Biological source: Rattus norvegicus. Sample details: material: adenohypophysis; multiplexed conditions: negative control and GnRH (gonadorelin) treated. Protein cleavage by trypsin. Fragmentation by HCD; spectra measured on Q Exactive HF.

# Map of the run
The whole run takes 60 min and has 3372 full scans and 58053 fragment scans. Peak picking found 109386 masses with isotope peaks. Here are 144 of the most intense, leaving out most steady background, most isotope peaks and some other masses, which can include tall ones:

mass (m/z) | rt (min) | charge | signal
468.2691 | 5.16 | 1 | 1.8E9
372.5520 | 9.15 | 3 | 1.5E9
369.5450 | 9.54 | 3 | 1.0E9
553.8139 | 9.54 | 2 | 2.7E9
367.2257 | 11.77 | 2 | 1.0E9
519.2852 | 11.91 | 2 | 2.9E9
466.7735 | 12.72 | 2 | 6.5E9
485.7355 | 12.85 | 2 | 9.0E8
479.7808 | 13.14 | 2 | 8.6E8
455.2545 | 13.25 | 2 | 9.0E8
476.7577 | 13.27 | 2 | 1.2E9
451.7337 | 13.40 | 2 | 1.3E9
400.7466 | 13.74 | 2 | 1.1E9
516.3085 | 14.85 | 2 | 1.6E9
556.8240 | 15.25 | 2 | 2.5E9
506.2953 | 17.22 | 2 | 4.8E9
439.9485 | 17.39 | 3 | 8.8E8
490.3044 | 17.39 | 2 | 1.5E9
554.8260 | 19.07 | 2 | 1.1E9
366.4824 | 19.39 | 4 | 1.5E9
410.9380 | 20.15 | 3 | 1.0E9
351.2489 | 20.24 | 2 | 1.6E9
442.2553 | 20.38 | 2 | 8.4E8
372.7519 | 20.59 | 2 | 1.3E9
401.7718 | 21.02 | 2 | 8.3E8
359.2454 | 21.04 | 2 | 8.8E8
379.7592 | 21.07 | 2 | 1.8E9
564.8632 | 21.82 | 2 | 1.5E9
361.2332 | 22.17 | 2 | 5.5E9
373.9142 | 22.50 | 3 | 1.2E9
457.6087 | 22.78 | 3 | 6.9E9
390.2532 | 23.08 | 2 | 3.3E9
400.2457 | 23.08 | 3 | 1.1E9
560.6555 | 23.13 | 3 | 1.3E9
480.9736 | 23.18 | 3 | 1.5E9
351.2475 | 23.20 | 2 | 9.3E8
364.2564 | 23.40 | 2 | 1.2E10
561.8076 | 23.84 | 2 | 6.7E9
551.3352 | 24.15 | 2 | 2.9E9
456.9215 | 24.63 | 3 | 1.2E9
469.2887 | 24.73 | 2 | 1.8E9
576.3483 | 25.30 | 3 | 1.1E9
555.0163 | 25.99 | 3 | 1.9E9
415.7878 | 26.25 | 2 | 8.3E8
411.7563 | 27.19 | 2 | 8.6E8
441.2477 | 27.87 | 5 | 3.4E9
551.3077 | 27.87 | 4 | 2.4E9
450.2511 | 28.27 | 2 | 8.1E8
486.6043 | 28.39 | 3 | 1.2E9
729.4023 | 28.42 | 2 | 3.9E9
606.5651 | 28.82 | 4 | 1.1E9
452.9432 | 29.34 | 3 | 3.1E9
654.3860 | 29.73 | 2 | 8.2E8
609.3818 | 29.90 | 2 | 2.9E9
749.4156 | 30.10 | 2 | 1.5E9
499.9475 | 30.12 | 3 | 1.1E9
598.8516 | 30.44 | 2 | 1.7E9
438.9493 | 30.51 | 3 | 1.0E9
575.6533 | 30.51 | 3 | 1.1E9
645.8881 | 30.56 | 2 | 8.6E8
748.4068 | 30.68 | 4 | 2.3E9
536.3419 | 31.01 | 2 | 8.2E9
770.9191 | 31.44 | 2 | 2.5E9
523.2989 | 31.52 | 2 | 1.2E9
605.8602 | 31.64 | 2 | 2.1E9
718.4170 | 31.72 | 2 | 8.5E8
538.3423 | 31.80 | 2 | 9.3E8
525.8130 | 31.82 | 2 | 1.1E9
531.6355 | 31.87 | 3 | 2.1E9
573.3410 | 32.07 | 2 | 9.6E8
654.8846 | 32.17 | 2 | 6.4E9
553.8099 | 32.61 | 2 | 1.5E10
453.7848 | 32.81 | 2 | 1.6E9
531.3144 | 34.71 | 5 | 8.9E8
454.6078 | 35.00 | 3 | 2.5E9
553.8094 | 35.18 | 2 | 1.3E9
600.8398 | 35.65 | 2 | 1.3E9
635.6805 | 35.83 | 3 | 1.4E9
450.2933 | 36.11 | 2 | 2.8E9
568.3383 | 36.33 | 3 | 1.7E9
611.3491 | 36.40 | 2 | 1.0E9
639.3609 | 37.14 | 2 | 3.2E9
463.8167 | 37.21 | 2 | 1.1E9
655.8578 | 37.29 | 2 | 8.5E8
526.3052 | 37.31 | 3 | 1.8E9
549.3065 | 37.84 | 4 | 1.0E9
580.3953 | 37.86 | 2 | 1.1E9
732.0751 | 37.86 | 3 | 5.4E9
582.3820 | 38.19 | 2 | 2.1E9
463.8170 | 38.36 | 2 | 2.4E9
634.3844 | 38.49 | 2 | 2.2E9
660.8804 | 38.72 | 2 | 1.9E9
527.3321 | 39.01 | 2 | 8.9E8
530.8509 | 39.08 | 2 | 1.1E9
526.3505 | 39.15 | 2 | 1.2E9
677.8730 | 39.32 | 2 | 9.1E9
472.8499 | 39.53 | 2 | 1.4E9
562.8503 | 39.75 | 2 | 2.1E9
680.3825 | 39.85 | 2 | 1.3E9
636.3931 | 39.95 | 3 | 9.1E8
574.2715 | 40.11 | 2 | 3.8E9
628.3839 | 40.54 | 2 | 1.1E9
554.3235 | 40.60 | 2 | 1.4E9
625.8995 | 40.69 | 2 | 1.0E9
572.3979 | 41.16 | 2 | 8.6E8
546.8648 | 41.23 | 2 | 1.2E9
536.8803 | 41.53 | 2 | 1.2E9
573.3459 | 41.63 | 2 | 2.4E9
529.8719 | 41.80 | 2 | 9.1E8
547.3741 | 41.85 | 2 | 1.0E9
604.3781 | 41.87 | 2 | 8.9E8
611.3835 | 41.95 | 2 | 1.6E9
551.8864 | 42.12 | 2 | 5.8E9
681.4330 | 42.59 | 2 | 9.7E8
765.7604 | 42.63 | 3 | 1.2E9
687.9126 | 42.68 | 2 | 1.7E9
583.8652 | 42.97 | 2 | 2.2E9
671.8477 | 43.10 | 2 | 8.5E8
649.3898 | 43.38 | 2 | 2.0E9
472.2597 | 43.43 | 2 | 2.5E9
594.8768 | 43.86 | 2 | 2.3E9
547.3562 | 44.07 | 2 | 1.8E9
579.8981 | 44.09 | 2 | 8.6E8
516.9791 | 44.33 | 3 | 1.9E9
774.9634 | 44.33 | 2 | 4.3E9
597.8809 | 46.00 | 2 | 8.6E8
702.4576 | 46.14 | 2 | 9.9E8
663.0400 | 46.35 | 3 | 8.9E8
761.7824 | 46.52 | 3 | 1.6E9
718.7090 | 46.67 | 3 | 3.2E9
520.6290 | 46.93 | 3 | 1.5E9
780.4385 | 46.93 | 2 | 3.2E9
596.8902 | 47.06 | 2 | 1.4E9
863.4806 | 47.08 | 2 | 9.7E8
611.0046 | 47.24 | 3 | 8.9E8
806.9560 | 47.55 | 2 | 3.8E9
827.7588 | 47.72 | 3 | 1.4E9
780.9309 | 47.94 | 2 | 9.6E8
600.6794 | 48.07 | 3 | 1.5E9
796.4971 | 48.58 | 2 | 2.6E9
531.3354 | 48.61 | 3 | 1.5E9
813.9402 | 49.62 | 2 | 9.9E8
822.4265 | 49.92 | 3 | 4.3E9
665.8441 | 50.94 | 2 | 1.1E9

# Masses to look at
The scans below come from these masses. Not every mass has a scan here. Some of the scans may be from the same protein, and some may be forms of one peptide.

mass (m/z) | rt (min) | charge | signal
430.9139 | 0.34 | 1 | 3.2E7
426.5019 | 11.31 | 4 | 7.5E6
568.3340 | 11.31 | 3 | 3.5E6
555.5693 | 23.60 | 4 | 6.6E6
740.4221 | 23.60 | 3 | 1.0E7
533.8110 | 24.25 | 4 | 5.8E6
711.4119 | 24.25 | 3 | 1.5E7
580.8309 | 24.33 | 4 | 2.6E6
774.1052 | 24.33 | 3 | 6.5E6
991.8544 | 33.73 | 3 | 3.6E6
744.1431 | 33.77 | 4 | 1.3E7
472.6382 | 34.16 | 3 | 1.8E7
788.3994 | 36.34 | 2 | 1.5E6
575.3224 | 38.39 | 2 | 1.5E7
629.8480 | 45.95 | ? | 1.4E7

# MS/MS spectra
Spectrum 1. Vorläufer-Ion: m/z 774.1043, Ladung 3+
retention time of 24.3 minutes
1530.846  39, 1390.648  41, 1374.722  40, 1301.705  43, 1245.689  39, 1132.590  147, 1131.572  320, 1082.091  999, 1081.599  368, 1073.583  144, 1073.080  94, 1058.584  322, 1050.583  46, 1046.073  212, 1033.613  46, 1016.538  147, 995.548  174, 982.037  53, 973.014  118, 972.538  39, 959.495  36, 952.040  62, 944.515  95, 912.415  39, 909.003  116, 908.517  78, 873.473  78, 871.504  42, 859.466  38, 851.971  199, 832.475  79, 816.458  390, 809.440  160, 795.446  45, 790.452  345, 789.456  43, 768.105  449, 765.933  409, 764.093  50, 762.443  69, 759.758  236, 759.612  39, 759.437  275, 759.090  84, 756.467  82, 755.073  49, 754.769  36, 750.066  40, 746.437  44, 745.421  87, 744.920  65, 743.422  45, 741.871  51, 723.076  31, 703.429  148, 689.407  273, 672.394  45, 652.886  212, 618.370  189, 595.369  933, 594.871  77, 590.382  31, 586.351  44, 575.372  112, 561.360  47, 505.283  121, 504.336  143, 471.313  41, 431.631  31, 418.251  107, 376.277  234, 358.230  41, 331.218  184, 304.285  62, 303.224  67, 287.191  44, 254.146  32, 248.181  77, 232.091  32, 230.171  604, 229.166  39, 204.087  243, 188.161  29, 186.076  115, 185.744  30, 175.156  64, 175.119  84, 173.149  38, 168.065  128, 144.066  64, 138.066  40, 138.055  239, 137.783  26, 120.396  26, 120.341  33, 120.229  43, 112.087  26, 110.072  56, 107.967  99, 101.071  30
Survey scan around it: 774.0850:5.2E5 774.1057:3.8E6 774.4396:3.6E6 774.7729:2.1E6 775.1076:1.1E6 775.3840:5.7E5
Peak identities:
376.277 y(1) +K(+229.16)
504.336 y(2) +Q
575.372 y(3) +A
703.429 y(4) +Q
832.475 y(5) +E
595.369 y(6) 2+ +K(+229.16)
652.886 y(7) 2+ +D
1530.846 y(9) +PE
765.933 y(9) 2+
816.458 y(10) 2+ +T
851.971 y(11) 2+ +A
908.517 y(12) 2+ +L
952.040 y(13) 2+ +S
995.548 y(14) 2+ +S
331.218 b(1) +(+229.16)-T
418.251 b(2) +S
505.283 b(3) +S
618.370 b(4) +L
689.407 b(5) +A
790.452 b(6) +T
1016.538 b(8) +PE
1131.572 b(9) +D
744.920 b(10) 2+ +K(+229.16)
809.440 b(11) 2+ +E
873.473 b(12) 2+ +Q
909.003 b(13) 2+ +A
973.014 b(14) 2+ +Q
303.224 a(1)
768.105 parent-H2O 3+
101.071 immonium Q
230.171 intact tag
745.421 b(10) 2+ 13C
Putative peptide: (+229.16)-TSSLATPEDK(+229.16)EQAQK(+229.16) (prob. 0.99)
From: Prolactin (Prl, P01237)

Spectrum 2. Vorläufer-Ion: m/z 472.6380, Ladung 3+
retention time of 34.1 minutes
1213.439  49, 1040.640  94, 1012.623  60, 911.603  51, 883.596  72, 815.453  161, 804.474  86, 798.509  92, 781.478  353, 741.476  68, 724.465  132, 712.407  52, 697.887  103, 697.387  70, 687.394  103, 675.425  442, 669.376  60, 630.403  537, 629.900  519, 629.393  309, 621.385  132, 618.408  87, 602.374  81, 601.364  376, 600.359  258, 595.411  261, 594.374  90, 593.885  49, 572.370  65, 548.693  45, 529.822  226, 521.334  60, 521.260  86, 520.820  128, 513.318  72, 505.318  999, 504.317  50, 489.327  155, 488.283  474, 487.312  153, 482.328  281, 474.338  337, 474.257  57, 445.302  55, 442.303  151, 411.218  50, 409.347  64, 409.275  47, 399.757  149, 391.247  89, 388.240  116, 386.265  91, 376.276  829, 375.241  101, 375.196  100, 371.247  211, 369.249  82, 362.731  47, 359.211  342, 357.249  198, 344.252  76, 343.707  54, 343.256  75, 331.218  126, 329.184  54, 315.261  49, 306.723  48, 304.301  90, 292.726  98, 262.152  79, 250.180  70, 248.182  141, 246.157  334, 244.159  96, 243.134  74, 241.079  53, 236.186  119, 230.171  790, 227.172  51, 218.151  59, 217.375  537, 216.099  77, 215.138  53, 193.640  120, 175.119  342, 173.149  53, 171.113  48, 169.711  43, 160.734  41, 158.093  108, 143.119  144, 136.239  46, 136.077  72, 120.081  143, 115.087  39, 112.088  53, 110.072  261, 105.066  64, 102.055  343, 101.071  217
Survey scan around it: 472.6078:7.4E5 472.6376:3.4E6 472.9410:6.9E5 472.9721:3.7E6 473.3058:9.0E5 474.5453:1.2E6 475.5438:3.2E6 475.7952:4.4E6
Peak identities:
376.276 y(1) +K(+229.16)
505.318 y(2) +E
618.408 y(3) +I
675.425 y(4) +G
804.474 y(5) +E
386.265 b(1) +(+229.16)-R
193.640 b(1) 2+
250.180 b(2) 2+ +L
306.723 b(3) 2+ +L
741.476 b(4) +E
371.247 b(4) 2+
798.509 b(5) +G
399.757 b(5) 2+
911.603 b(6) +I
1040.640 b(7) +E
520.820 b(7) 2+
487.312 y(2)-H2O
488.283 y(2)-NH3
244.159 y(2)-H2O 2+
1012.623 y(7)-H2O
482.328 b(2)-NH3
595.411 b(3)-NH3
724.465 b(4)-NH3
362.731 b(4)-NH3 2+
781.478 b(5)-NH3
391.247 b(5)-NH3 2+
883.596 a(6)
102.055 immonium E
112.088 immonium R-NH3
230.171 intact tag
Putative peptide: (+229.16)-RLLEGIEK(+229.16) (prob. 0.99)
From: Prolactin (Prl, P01237)

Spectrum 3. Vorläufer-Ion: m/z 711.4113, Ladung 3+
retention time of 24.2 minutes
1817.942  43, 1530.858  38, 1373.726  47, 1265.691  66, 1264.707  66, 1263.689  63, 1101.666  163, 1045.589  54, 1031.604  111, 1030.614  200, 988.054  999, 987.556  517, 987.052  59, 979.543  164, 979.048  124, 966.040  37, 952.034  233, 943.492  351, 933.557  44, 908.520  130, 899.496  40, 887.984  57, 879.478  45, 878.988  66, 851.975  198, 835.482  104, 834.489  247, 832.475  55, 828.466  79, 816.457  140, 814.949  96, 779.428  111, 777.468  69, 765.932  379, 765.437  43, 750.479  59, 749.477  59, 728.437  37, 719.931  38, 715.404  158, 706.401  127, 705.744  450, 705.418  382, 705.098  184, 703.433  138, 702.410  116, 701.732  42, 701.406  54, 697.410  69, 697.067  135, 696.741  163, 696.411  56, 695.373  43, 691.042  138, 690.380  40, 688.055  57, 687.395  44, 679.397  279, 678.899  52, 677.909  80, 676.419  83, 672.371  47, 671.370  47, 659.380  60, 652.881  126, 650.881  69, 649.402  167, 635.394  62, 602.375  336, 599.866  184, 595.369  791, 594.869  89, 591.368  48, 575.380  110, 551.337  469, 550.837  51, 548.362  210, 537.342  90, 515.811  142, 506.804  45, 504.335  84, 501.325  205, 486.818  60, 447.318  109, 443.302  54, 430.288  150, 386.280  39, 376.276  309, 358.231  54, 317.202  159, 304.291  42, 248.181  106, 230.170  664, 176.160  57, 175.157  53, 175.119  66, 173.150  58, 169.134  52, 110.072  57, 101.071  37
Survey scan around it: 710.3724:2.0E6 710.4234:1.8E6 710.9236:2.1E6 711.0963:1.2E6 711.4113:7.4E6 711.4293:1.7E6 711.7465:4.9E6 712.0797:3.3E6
Relative to scan 1, this peptide measures about 188.08 Da lighter. Recurring here: scan 1's y(5), y(6) 2+, y(7) 2+, y(9), y(9) 2+, y(10) 2+, y(11) 2+ and y(12) 2+. Shifted by that mass: that scan's b(3) to 317.202 (b(1) here), b(4) to 430.288 (b(2) here), b(5) to 501.325 (b(3) here), b(6) to 602.375 (b(4) here), b(8) to 828.466 (b(6) here).
Peak identities:
376.276 y(1) +K(+229.16)
504.335 y(2) +Q
575.380 y(3) +A
703.433 y(4) +Q
832.475 y(5) +E
595.369 y(6) 2+ +K(+229.16)
652.881 y(7) 2+ +D
1530.858 y(9) +PE
765.932 y(9) 2+
816.457 y(10) 2+ +T
851.975 y(11) 2+ +A
908.520 y(12) 2+ +L
317.202 b(1) +(+229.16)-S
430.288 b(2) +L
501.325 b(3) +A
602.375 b(4) +T
828.466 b(6) +PE
943.492 b(7) +D
650.881 b(8) 2+ +K(+229.16)
715.404 b(9) 2+ +E
779.428 b(10) 2+ +Q
814.949 b(11) 2+ +A
878.988 b(12) 2+ +Q
706.401 b(9)-H2O 2+
705.418 parent-H2O 3+
705.744 parent-NH3 3+
101.071 immonium Q
230.170 intact tag
Putative peptide: (+229.16)-SLATPEDK(+229.16)EQAQK(+229.16) (prob. 0.99)
From: Prolactin (Prl, P01237)

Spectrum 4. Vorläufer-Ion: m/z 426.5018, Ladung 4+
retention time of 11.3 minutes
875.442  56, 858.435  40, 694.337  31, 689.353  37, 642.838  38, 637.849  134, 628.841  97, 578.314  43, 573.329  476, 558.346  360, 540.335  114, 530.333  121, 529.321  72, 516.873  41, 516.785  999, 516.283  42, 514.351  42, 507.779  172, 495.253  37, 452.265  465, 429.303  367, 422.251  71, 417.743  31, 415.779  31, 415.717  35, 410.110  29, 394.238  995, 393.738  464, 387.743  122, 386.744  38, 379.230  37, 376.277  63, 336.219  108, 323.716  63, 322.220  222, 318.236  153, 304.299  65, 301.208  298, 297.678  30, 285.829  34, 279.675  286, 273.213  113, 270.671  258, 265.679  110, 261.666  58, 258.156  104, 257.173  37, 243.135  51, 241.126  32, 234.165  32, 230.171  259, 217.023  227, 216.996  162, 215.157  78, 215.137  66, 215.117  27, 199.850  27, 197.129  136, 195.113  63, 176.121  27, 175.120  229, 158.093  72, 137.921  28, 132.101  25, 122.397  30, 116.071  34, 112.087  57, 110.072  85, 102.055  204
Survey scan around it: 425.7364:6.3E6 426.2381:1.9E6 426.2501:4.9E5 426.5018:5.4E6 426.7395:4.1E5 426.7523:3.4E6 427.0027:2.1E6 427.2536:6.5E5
Peak identities:
175.120 y(1) +R
323.716 y(3) 2+ +NK(+229.16)
387.743 y(4) 2+ +Q
452.265 y(5) 2+ +E
516.785 y(6) 2+ +E
573.329 y(7) 2+ +I
637.849 y(8) 2+ +E
429.303 b(2) +AK(+229.16)
215.157 b(2) 2+
558.346 b(3) +E
279.675 b(3) 2+
336.219 b(4) 2+ +I
158.093 y(1)-NH3
379.230 y(4)-NH3 2+
507.779 y(6)-H2O 2+
628.841 y(8)-H2O 2+
540.335 b(3)-H2O
270.671 b(3)-H2O 2+
422.251 parent-NH3 4+
215.137 int(EI-CO)
243.135 int(EI)
102.055 immonium E
112.087 immonium R-NH3
230.171 intact tag
176.121 y(1) 13C
Putative peptide: AK(+229.16)EIEEQNK(+229.16)R (prob. 0.99)
From: Prolactin (Prl, P01237)

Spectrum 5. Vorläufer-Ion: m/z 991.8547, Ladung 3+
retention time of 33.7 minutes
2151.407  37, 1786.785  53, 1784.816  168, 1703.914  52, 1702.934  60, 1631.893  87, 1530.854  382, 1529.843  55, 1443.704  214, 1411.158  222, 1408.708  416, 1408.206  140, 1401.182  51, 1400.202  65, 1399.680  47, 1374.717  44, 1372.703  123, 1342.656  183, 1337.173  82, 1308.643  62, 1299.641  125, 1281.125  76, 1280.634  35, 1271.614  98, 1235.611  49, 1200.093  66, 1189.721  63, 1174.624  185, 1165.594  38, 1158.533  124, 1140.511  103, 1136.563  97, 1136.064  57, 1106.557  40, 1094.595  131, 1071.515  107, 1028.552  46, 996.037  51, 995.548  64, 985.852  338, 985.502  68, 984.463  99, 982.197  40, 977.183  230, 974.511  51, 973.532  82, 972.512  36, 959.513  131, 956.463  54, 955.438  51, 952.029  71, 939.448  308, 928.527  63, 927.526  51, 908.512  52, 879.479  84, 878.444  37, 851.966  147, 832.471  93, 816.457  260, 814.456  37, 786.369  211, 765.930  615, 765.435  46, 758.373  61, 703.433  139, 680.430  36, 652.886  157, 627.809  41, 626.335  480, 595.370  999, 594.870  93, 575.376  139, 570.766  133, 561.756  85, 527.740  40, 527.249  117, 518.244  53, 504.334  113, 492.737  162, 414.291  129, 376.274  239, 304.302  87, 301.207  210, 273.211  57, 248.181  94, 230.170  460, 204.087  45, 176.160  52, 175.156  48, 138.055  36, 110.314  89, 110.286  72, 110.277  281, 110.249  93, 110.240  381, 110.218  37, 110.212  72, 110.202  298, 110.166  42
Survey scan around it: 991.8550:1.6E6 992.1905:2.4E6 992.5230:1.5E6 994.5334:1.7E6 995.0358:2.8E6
Relative to scan 1, this peptide measures about 653.25 Da heavier. Recurring here: that scan's y(7) 2+, y(9), y(9) 2+, y(10) 2+, y(11) 2+, y(12) 2+, y(13) 2+ and y(14) 2+. Shifted by that mass: that scan's b(1) to 984.463 (b(7) here), b(3) to 1158.533 (b(9) here), b(4) to 1271.614 (b(10) here), b(5) to 1342.656 (b(11) here), b(6) to 1443.704 (b(12) here).
Peak identities:
376.274 y(1) +K(+229.16)
504.334 y(2) +Q
575.376 y(3) +A
703.433 y(4) +Q
832.471 y(5) +E
1189.721 y(6) +K(+229.16)
595.370 y(6) 2+
652.886 y(7) 2+ +D
1530.854 y(9) +PE
765.930 y(9) 2+
1631.893 y(10) +T
816.457 y(10) 2+
1702.934 y(11) +A
851.966 y(11) 2+
908.512 y(12) 2+ +L
952.029 y(13) 2+ +S
995.548 y(14) 2+ +S
1094.595 y(16) 2+ +PT
1174.624 y(17) 2+ +C(+57.02)
1280.634 y(19) 2+ +N(-17.03)D
1337.173 y(20) 2+ +I
301.207 b(1) +(+229.16)-A
414.291 b(2) +I
626.335 b(4) +N(-17.03)D
786.369 b(5) +C(+57.02)
984.463 b(7) +PT
1158.533 b(9) +SS
1271.614 b(10) +L
1342.656 b(11) +A
1443.704 b(12) +T
1784.816 b(15) +PED
1136.064 b(17) 2+ +K(+229.16)E
1200.093 b(18) 2+ +Q
1235.611 b(19) 2+ +A
1299.641 b(20) 2+ +Q
814.456 y(5)-H2O
1165.594 y(17)-H2O 2+
1140.511 b(9)-H2O
273.211 a(1)
758.373 a(5)
985.852 parent-H2O 3+
230.170 intact tag
1136.563 b(17) 2+ 13C
1281.125 y(19) 2+ 13C
Putative peptide: (+229.16)-AIN(-17.03)DC(+57.02)PTSSLATPEDK(+229.16)EQAQK(+229.16) (prob. 0.75)
From: Prolactin (Prl, P01237), if the peptide is right

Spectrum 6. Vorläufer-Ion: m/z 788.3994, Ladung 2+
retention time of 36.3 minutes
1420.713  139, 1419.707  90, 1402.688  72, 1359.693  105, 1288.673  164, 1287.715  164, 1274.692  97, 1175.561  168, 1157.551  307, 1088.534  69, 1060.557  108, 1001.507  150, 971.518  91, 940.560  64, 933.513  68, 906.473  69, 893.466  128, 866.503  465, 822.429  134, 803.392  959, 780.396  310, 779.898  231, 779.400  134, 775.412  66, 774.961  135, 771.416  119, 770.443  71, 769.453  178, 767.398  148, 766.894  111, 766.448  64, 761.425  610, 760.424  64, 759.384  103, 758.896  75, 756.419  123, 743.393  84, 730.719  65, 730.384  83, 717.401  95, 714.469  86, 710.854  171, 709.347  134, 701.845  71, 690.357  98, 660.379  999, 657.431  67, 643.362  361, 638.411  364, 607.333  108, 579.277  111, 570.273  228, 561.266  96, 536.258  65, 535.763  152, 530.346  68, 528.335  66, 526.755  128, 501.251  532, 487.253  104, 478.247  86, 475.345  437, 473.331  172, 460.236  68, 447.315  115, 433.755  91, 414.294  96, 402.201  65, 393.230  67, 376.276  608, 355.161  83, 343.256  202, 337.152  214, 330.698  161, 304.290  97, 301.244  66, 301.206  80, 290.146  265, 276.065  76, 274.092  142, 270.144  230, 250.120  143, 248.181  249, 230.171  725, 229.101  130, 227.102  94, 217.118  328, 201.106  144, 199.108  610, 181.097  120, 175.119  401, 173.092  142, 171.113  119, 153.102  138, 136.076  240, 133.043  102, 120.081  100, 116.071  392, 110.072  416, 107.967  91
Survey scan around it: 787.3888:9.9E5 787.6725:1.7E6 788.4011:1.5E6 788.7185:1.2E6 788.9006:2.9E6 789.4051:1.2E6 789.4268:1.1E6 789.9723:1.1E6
Peak identities:
116.071 y(1) +P
217.118 y(2) +T
301.206 b(1) +(+229.16)-A
414.294 b(2) +I
528.335 b(3) +N
643.362 b(4) +D
803.392 b(5) +C(+57.02)
1001.507 b(7) +PT
1088.534 b(8) +S
1175.561 b(9) +S
1359.693 b(11) +LA
199.108 y(2)-H2O
270.144 y(3)-H2O
1157.551 b(9)-H2O
779.400 parent-H2O 2+
779.898 parent-NH3 2+
133.043 immonium C(cam)
230.171 intact tag
780.396 parent-NH3 2+ 13C
Putative peptide: (+229.16)-AINDC(+57.02)PTSSLATP (prob. 0.99)
From: Prolactin (Prl, P01237)

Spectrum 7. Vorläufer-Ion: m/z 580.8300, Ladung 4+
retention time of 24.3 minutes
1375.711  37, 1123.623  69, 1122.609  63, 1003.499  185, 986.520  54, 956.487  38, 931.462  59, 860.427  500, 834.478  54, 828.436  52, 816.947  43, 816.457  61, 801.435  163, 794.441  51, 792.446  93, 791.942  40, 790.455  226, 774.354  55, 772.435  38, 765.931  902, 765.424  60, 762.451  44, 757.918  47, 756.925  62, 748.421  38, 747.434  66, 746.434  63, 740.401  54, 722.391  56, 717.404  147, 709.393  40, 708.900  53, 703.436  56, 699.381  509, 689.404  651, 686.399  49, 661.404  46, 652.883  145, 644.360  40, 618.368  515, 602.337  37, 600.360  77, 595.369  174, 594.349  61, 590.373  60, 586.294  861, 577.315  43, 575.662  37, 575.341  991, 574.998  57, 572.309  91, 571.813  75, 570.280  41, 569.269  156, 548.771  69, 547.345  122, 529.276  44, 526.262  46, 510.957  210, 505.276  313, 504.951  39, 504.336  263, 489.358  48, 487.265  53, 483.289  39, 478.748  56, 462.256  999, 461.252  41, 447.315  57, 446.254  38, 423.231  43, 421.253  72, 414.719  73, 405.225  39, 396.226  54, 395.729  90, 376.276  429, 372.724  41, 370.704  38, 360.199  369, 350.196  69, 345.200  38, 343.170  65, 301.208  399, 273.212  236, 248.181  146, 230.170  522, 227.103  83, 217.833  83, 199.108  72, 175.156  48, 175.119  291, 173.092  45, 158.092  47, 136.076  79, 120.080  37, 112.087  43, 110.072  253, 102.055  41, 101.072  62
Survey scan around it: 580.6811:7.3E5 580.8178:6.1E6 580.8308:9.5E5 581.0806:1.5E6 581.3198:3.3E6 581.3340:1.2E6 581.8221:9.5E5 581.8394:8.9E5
The same neutral mass as scan 1, at another charge and at about the same time. The peaks in common include that scan's b(6), y(1), y(2), y(4), y(6) 2+, y(7) 2+, y(9) 2+ and y(10) 2+.
Peak identities:
376.276 y(1) +K(+229.16)
504.336 y(2) +Q
703.436 y(4) +QA
595.369 y(6) 2+ +K(+229.16)E
652.883 y(7) 2+ +D
717.404 y(8) 2+ +E
765.931 y(9) 2+ +P
510.957 y(9) 3+
816.457 y(10) 2+ +T
618.368 b(4)
689.404 b(5) +A
790.455 b(6) +T
686.399 y(4)-NH3
756.925 y(9)-H2O 2+
600.360 b(4)-H2O
772.435 b(6)-H2O
590.373 a(4)
602.337 int(EDK(+229.16))
828.436 int(PEDK(+229.16)E)
956.487 int(PEDK(+229.16)EQ)
101.072 immonium Q
102.055 immonium E
230.170 intact tag
Putative peptide: (+229.16)-TSSLATPEDK(+229.16)EQAQK(+229.16) (prob. 0.99)
From: Prolactin (Prl, P01237)

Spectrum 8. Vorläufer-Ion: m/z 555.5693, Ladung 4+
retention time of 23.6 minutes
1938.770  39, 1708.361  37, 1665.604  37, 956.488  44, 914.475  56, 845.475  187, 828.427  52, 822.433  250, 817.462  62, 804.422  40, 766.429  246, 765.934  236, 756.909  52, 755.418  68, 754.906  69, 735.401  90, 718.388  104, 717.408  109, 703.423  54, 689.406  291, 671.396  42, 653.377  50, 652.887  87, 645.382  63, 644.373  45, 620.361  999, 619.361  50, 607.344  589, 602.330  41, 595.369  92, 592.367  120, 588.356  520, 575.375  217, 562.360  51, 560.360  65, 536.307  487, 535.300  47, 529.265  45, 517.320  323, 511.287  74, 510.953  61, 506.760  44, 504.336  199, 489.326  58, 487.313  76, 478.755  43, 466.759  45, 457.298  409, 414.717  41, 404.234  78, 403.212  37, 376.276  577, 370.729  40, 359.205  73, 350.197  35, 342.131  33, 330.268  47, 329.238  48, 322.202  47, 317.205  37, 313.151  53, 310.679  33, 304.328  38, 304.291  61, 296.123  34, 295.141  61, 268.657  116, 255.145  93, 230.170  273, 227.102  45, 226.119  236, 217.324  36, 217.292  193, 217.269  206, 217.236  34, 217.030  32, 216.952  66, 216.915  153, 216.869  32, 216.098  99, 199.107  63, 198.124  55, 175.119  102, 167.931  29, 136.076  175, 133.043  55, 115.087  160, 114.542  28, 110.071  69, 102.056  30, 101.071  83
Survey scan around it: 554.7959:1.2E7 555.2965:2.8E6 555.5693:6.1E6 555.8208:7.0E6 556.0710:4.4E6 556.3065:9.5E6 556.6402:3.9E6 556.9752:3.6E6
Against scan 3, this peptide measures about 87.04 Da heavier. Shared peaks include that scan's b(1), y(1), y(2), y(3), y(4), y(6) 2+, y(7) 2+ and y(9) 2+. Shifted by that mass: scan 3's b(2) to 517.320 (b(3) here), b(3) to 588.356 (b(4) here), b(4) to 689.406 (b(5) here).
Peak identities:
376.276 y(1) +K(+229.16)
504.336 y(2) +Q
575.375 y(3) +A
703.423 y(4) +Q
595.369 y(6) 2+ +K(+229.16)E
652.887 y(7) 2+ +D
717.408 y(8) 2+ +E
765.934 y(9) 2+ +P
510.953 y(9) 3+
317.205 b(1) +(+229.16)-S
404.234 b(2) +S
517.320 b(3) +L
588.356 b(4) +A
689.406 b(5) +T
487.313 y(2)-NH3
644.373 y(7)-NH3 2+
671.396 b(5)-H2O
489.326 a(3)
560.360 a(4)
342.131 int(PED)
956.488 int(PEDK(+229.16)EQ)
101.071 immonium Q
102.056 immonium E
230.170 intact tag
511.287 y(9) 3+ 13C
Putative peptide: (+229.16)-SSLATPEDK(+229.16)EQAQK(+229.16) (prob. 0.99)
From: Prolactin (Prl, P01237)

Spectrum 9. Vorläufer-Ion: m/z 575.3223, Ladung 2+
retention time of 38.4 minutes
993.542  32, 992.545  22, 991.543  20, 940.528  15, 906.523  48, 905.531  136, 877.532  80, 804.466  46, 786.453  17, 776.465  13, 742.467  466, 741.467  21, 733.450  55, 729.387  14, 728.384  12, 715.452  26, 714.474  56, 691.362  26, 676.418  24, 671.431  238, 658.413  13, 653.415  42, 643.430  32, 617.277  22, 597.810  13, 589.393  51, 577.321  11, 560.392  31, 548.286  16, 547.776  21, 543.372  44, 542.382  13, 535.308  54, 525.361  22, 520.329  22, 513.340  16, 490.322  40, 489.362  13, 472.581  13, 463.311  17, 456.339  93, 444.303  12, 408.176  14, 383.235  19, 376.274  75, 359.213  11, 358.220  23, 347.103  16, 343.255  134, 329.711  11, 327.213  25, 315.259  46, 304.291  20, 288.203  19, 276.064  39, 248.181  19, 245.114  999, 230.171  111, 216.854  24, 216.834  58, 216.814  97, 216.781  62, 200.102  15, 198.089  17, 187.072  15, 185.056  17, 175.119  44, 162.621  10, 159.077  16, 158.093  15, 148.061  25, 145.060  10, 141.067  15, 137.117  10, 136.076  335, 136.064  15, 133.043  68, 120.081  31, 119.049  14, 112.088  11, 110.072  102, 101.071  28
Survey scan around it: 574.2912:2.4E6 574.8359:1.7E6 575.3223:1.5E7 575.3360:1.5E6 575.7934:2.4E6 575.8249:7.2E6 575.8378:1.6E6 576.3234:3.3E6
Peak identities:
148.061 y(1) +E
245.114 y(2) +P
408.176 y(3) +Y
343.255 b(1) +(+229.16)-I
456.339 b(2) +I
543.372 b(3) +S
671.431 b(4) +Q
742.467 b(5) +A
905.531 b(6) +Y
525.361 b(3)-H2O
653.415 b(4)-H2O
315.259 a(1)
714.474 a(5)
877.532 a(6)
200.102 int(QA)
101.071 immonium Q
136.076 immonium Y
230.171 intact tag
Putative peptide: (+229.16)-IISQAYPE (prob. 0.99)
From: Prolactin (Prl, P01237)

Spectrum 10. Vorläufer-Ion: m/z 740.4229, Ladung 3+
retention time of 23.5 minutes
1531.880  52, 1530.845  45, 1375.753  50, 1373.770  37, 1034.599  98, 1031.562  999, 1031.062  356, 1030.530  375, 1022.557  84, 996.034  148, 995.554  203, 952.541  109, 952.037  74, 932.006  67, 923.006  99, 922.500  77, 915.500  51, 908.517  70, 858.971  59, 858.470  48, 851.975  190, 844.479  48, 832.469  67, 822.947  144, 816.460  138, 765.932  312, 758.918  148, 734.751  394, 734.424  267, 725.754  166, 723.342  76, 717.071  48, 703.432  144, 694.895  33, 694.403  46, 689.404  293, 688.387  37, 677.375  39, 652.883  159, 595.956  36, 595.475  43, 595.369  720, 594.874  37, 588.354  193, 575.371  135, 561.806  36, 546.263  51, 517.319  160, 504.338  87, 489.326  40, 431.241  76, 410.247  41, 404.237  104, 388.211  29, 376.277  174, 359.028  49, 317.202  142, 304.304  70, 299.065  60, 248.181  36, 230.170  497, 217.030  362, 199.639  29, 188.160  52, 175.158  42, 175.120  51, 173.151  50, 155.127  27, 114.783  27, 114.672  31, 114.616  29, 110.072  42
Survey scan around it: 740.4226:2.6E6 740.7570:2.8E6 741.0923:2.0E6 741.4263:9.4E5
The same neutral mass as scan 8, at another charge and at about the same time. Recurring here: that scan's b(5), y(1), y(2), y(3), y(4), y(6) 2+, y(7) 2+ and y(9) 2+.
Peak identities:
376.277 y(1) +K(+229.16)
504.338 y(2) +Q
575.371 y(3) +A
703.432 y(4) +Q
832.469 y(5) +E
595.369 y(6) 2+ +K(+229.16)
652.883 y(7) 2+ +D
1530.845 y(9) +PE
765.932 y(9) 2+
816.460 y(10) 2+ +T
851.975 y(11) 2+ +A
908.517 y(12) 2+ +L
952.037 y(13) 2+ +S
317.202 b(1) +(+229.16)-S
404.237 b(2) +S
517.319 b(3) +L
588.354 b(4) +A
689.404 b(5) +T
915.500 b(7) +PE
1030.530 b(8) +D
694.403 b(9) 2+ +K(+229.16)
758.918 b(10) 2+ +E
822.947 b(11) 2+ +Q
858.470 b(12) 2+ +A
922.500 b(13) 2+ +Q
489.326 a(3)
734.424 parent-H2O 3+
734.751 parent-NH3 3+
230.170 intact tag
858.971 b(12) 2+ 13C
923.006 b(13) 2+ 13C
952.541 y(13) 2+ 13C
Putative peptide: (+229.16)-SSLATPEDK(+229.16)EQAQK(+229.16) (prob. 0.99)
From: Prolactin (Prl, P01237)

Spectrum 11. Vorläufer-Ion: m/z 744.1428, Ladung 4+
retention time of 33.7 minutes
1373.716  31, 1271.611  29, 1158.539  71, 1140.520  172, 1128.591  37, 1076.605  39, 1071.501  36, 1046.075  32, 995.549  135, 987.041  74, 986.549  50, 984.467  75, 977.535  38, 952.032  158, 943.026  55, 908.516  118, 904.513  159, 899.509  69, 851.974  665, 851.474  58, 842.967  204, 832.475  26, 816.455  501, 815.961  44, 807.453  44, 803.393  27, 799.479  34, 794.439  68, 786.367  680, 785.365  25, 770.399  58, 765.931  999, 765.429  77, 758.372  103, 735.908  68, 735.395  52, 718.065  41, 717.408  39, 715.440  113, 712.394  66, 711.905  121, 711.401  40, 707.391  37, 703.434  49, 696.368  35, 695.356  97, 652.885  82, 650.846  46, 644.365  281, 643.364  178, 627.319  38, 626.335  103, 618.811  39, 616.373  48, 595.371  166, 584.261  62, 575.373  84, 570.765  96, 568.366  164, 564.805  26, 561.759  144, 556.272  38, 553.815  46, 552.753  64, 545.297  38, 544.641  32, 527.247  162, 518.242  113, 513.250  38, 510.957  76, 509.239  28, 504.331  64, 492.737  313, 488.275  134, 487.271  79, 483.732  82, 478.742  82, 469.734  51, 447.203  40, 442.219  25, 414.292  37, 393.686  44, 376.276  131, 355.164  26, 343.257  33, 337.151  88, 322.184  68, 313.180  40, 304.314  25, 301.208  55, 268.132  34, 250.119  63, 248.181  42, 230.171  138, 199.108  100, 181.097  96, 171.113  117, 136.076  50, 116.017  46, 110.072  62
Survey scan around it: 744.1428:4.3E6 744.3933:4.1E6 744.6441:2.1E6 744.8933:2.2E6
Peak identities: no assignments
Putative peptide: no reliable match

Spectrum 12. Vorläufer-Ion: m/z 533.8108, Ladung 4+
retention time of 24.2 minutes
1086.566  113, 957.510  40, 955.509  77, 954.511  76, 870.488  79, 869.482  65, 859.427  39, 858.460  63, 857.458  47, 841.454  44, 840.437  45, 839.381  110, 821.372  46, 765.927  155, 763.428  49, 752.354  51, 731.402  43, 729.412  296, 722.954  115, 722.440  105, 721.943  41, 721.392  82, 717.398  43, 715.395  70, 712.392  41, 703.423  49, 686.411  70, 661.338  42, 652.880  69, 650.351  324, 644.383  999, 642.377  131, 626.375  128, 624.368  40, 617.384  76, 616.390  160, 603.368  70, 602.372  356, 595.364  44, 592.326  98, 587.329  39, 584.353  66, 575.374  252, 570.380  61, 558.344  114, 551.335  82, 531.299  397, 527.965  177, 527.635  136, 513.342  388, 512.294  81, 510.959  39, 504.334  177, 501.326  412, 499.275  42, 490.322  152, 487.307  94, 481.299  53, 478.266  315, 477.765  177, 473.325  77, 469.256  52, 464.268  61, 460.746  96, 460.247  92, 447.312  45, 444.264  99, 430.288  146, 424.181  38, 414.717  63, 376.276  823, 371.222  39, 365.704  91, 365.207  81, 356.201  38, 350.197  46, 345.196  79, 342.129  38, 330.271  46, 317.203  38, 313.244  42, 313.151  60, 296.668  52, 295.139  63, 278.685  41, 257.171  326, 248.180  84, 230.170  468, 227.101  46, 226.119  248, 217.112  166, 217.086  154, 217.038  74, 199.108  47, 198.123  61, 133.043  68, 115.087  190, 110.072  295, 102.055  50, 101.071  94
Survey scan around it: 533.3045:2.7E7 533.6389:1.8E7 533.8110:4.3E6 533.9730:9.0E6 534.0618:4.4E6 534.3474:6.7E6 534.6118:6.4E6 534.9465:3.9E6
Same neutral mass as scan 3, in a different charge state and at about the same time. Shared peaks include that scan's b(9) 2+, y(1), y(2), y(3), y(4), y(6) 2+, y(7) 2+ and y(9) 2+.
Peak identities:
376.276 y(1) +K(+229.16)
504.334 y(2) +Q
575.374 y(3) +A
703.423 y(4) +Q
595.364 y(6) 2+ +K(+229.16)E
652.880 y(7) 2+ +D
717.398 y(8) 2+ +E
765.927 y(9) 2+ +P
510.959 y(9) 3+
317.203 b(1) +(+229.16)-S
430.288 b(2) +L
501.326 b(3) +A
602.372 b(4) +T
715.395 b(9) 2+
487.307 y(2)-NH3
558.344 y(3)-NH3
686.411 y(4)-NH3
584.353 b(4)-H2O
642.377 b(8)-NH3 2+
473.325 a(3)
342.129 int(PED)
101.071 immonium Q
102.055 immonium E
230.170 intact tag
Putative peptide: (+229.16)-SLATPEDK(+229.16)EQAQK(+229.16) (prob. 0.99)
From: Prolactin (Prl, P01237)

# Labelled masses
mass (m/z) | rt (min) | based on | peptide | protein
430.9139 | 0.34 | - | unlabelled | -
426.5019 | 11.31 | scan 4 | AK(+229.16)EIEEQNK(+229.16)R | Prl
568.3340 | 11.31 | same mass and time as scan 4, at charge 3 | AK(+229.16)EIEEQNK(+229.16)R | Prl
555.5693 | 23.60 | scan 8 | (+229.16)-SSLATPEDK(+229.16)EQAQK(+229.16) | Prl
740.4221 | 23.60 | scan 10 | (+229.16)-SSLATPEDK(+229.16)EQAQK(+229.16) | Prl
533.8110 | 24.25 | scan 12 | (+229.16)-SLATPEDK(+229.16)EQAQK(+229.16) | Prl
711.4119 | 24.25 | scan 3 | (+229.16)-SLATPEDK(+229.16)EQAQK(+229.16) | Prl
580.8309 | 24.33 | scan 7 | (+229.16)-TSSLATPEDK(+229.16)EQAQK(+229.16) | Prl
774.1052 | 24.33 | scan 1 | (+229.16)-TSSLATPEDK(+229.16)EQAQK(+229.16) | Prl
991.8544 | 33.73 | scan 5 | (+229.16)-AIN(-17.03)DC(+57.02)PTSSLATPEDK(+229.16)EQAQK(+229.16) (uncertain) | Prl, if the peptide is right
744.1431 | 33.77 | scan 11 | unlabelled | -
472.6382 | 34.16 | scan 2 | (+229.16)-RLLEGIEK(+229.16) | Prl
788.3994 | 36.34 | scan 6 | (+229.16)-AINDC(+57.02)PTSSLATP | Prl
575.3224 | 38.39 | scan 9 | (+229.16)-IISQAYPE | Prl
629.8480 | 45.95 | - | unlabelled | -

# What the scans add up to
- Scans 1, 2, 3, 4, 6, 7, 8, 9, 10 and 12: 7 peptides of Prolactin (Prl, P01237). These scans cover residues 81-101 and 143-167 of its 226 residues. Scan 5 may belong here too.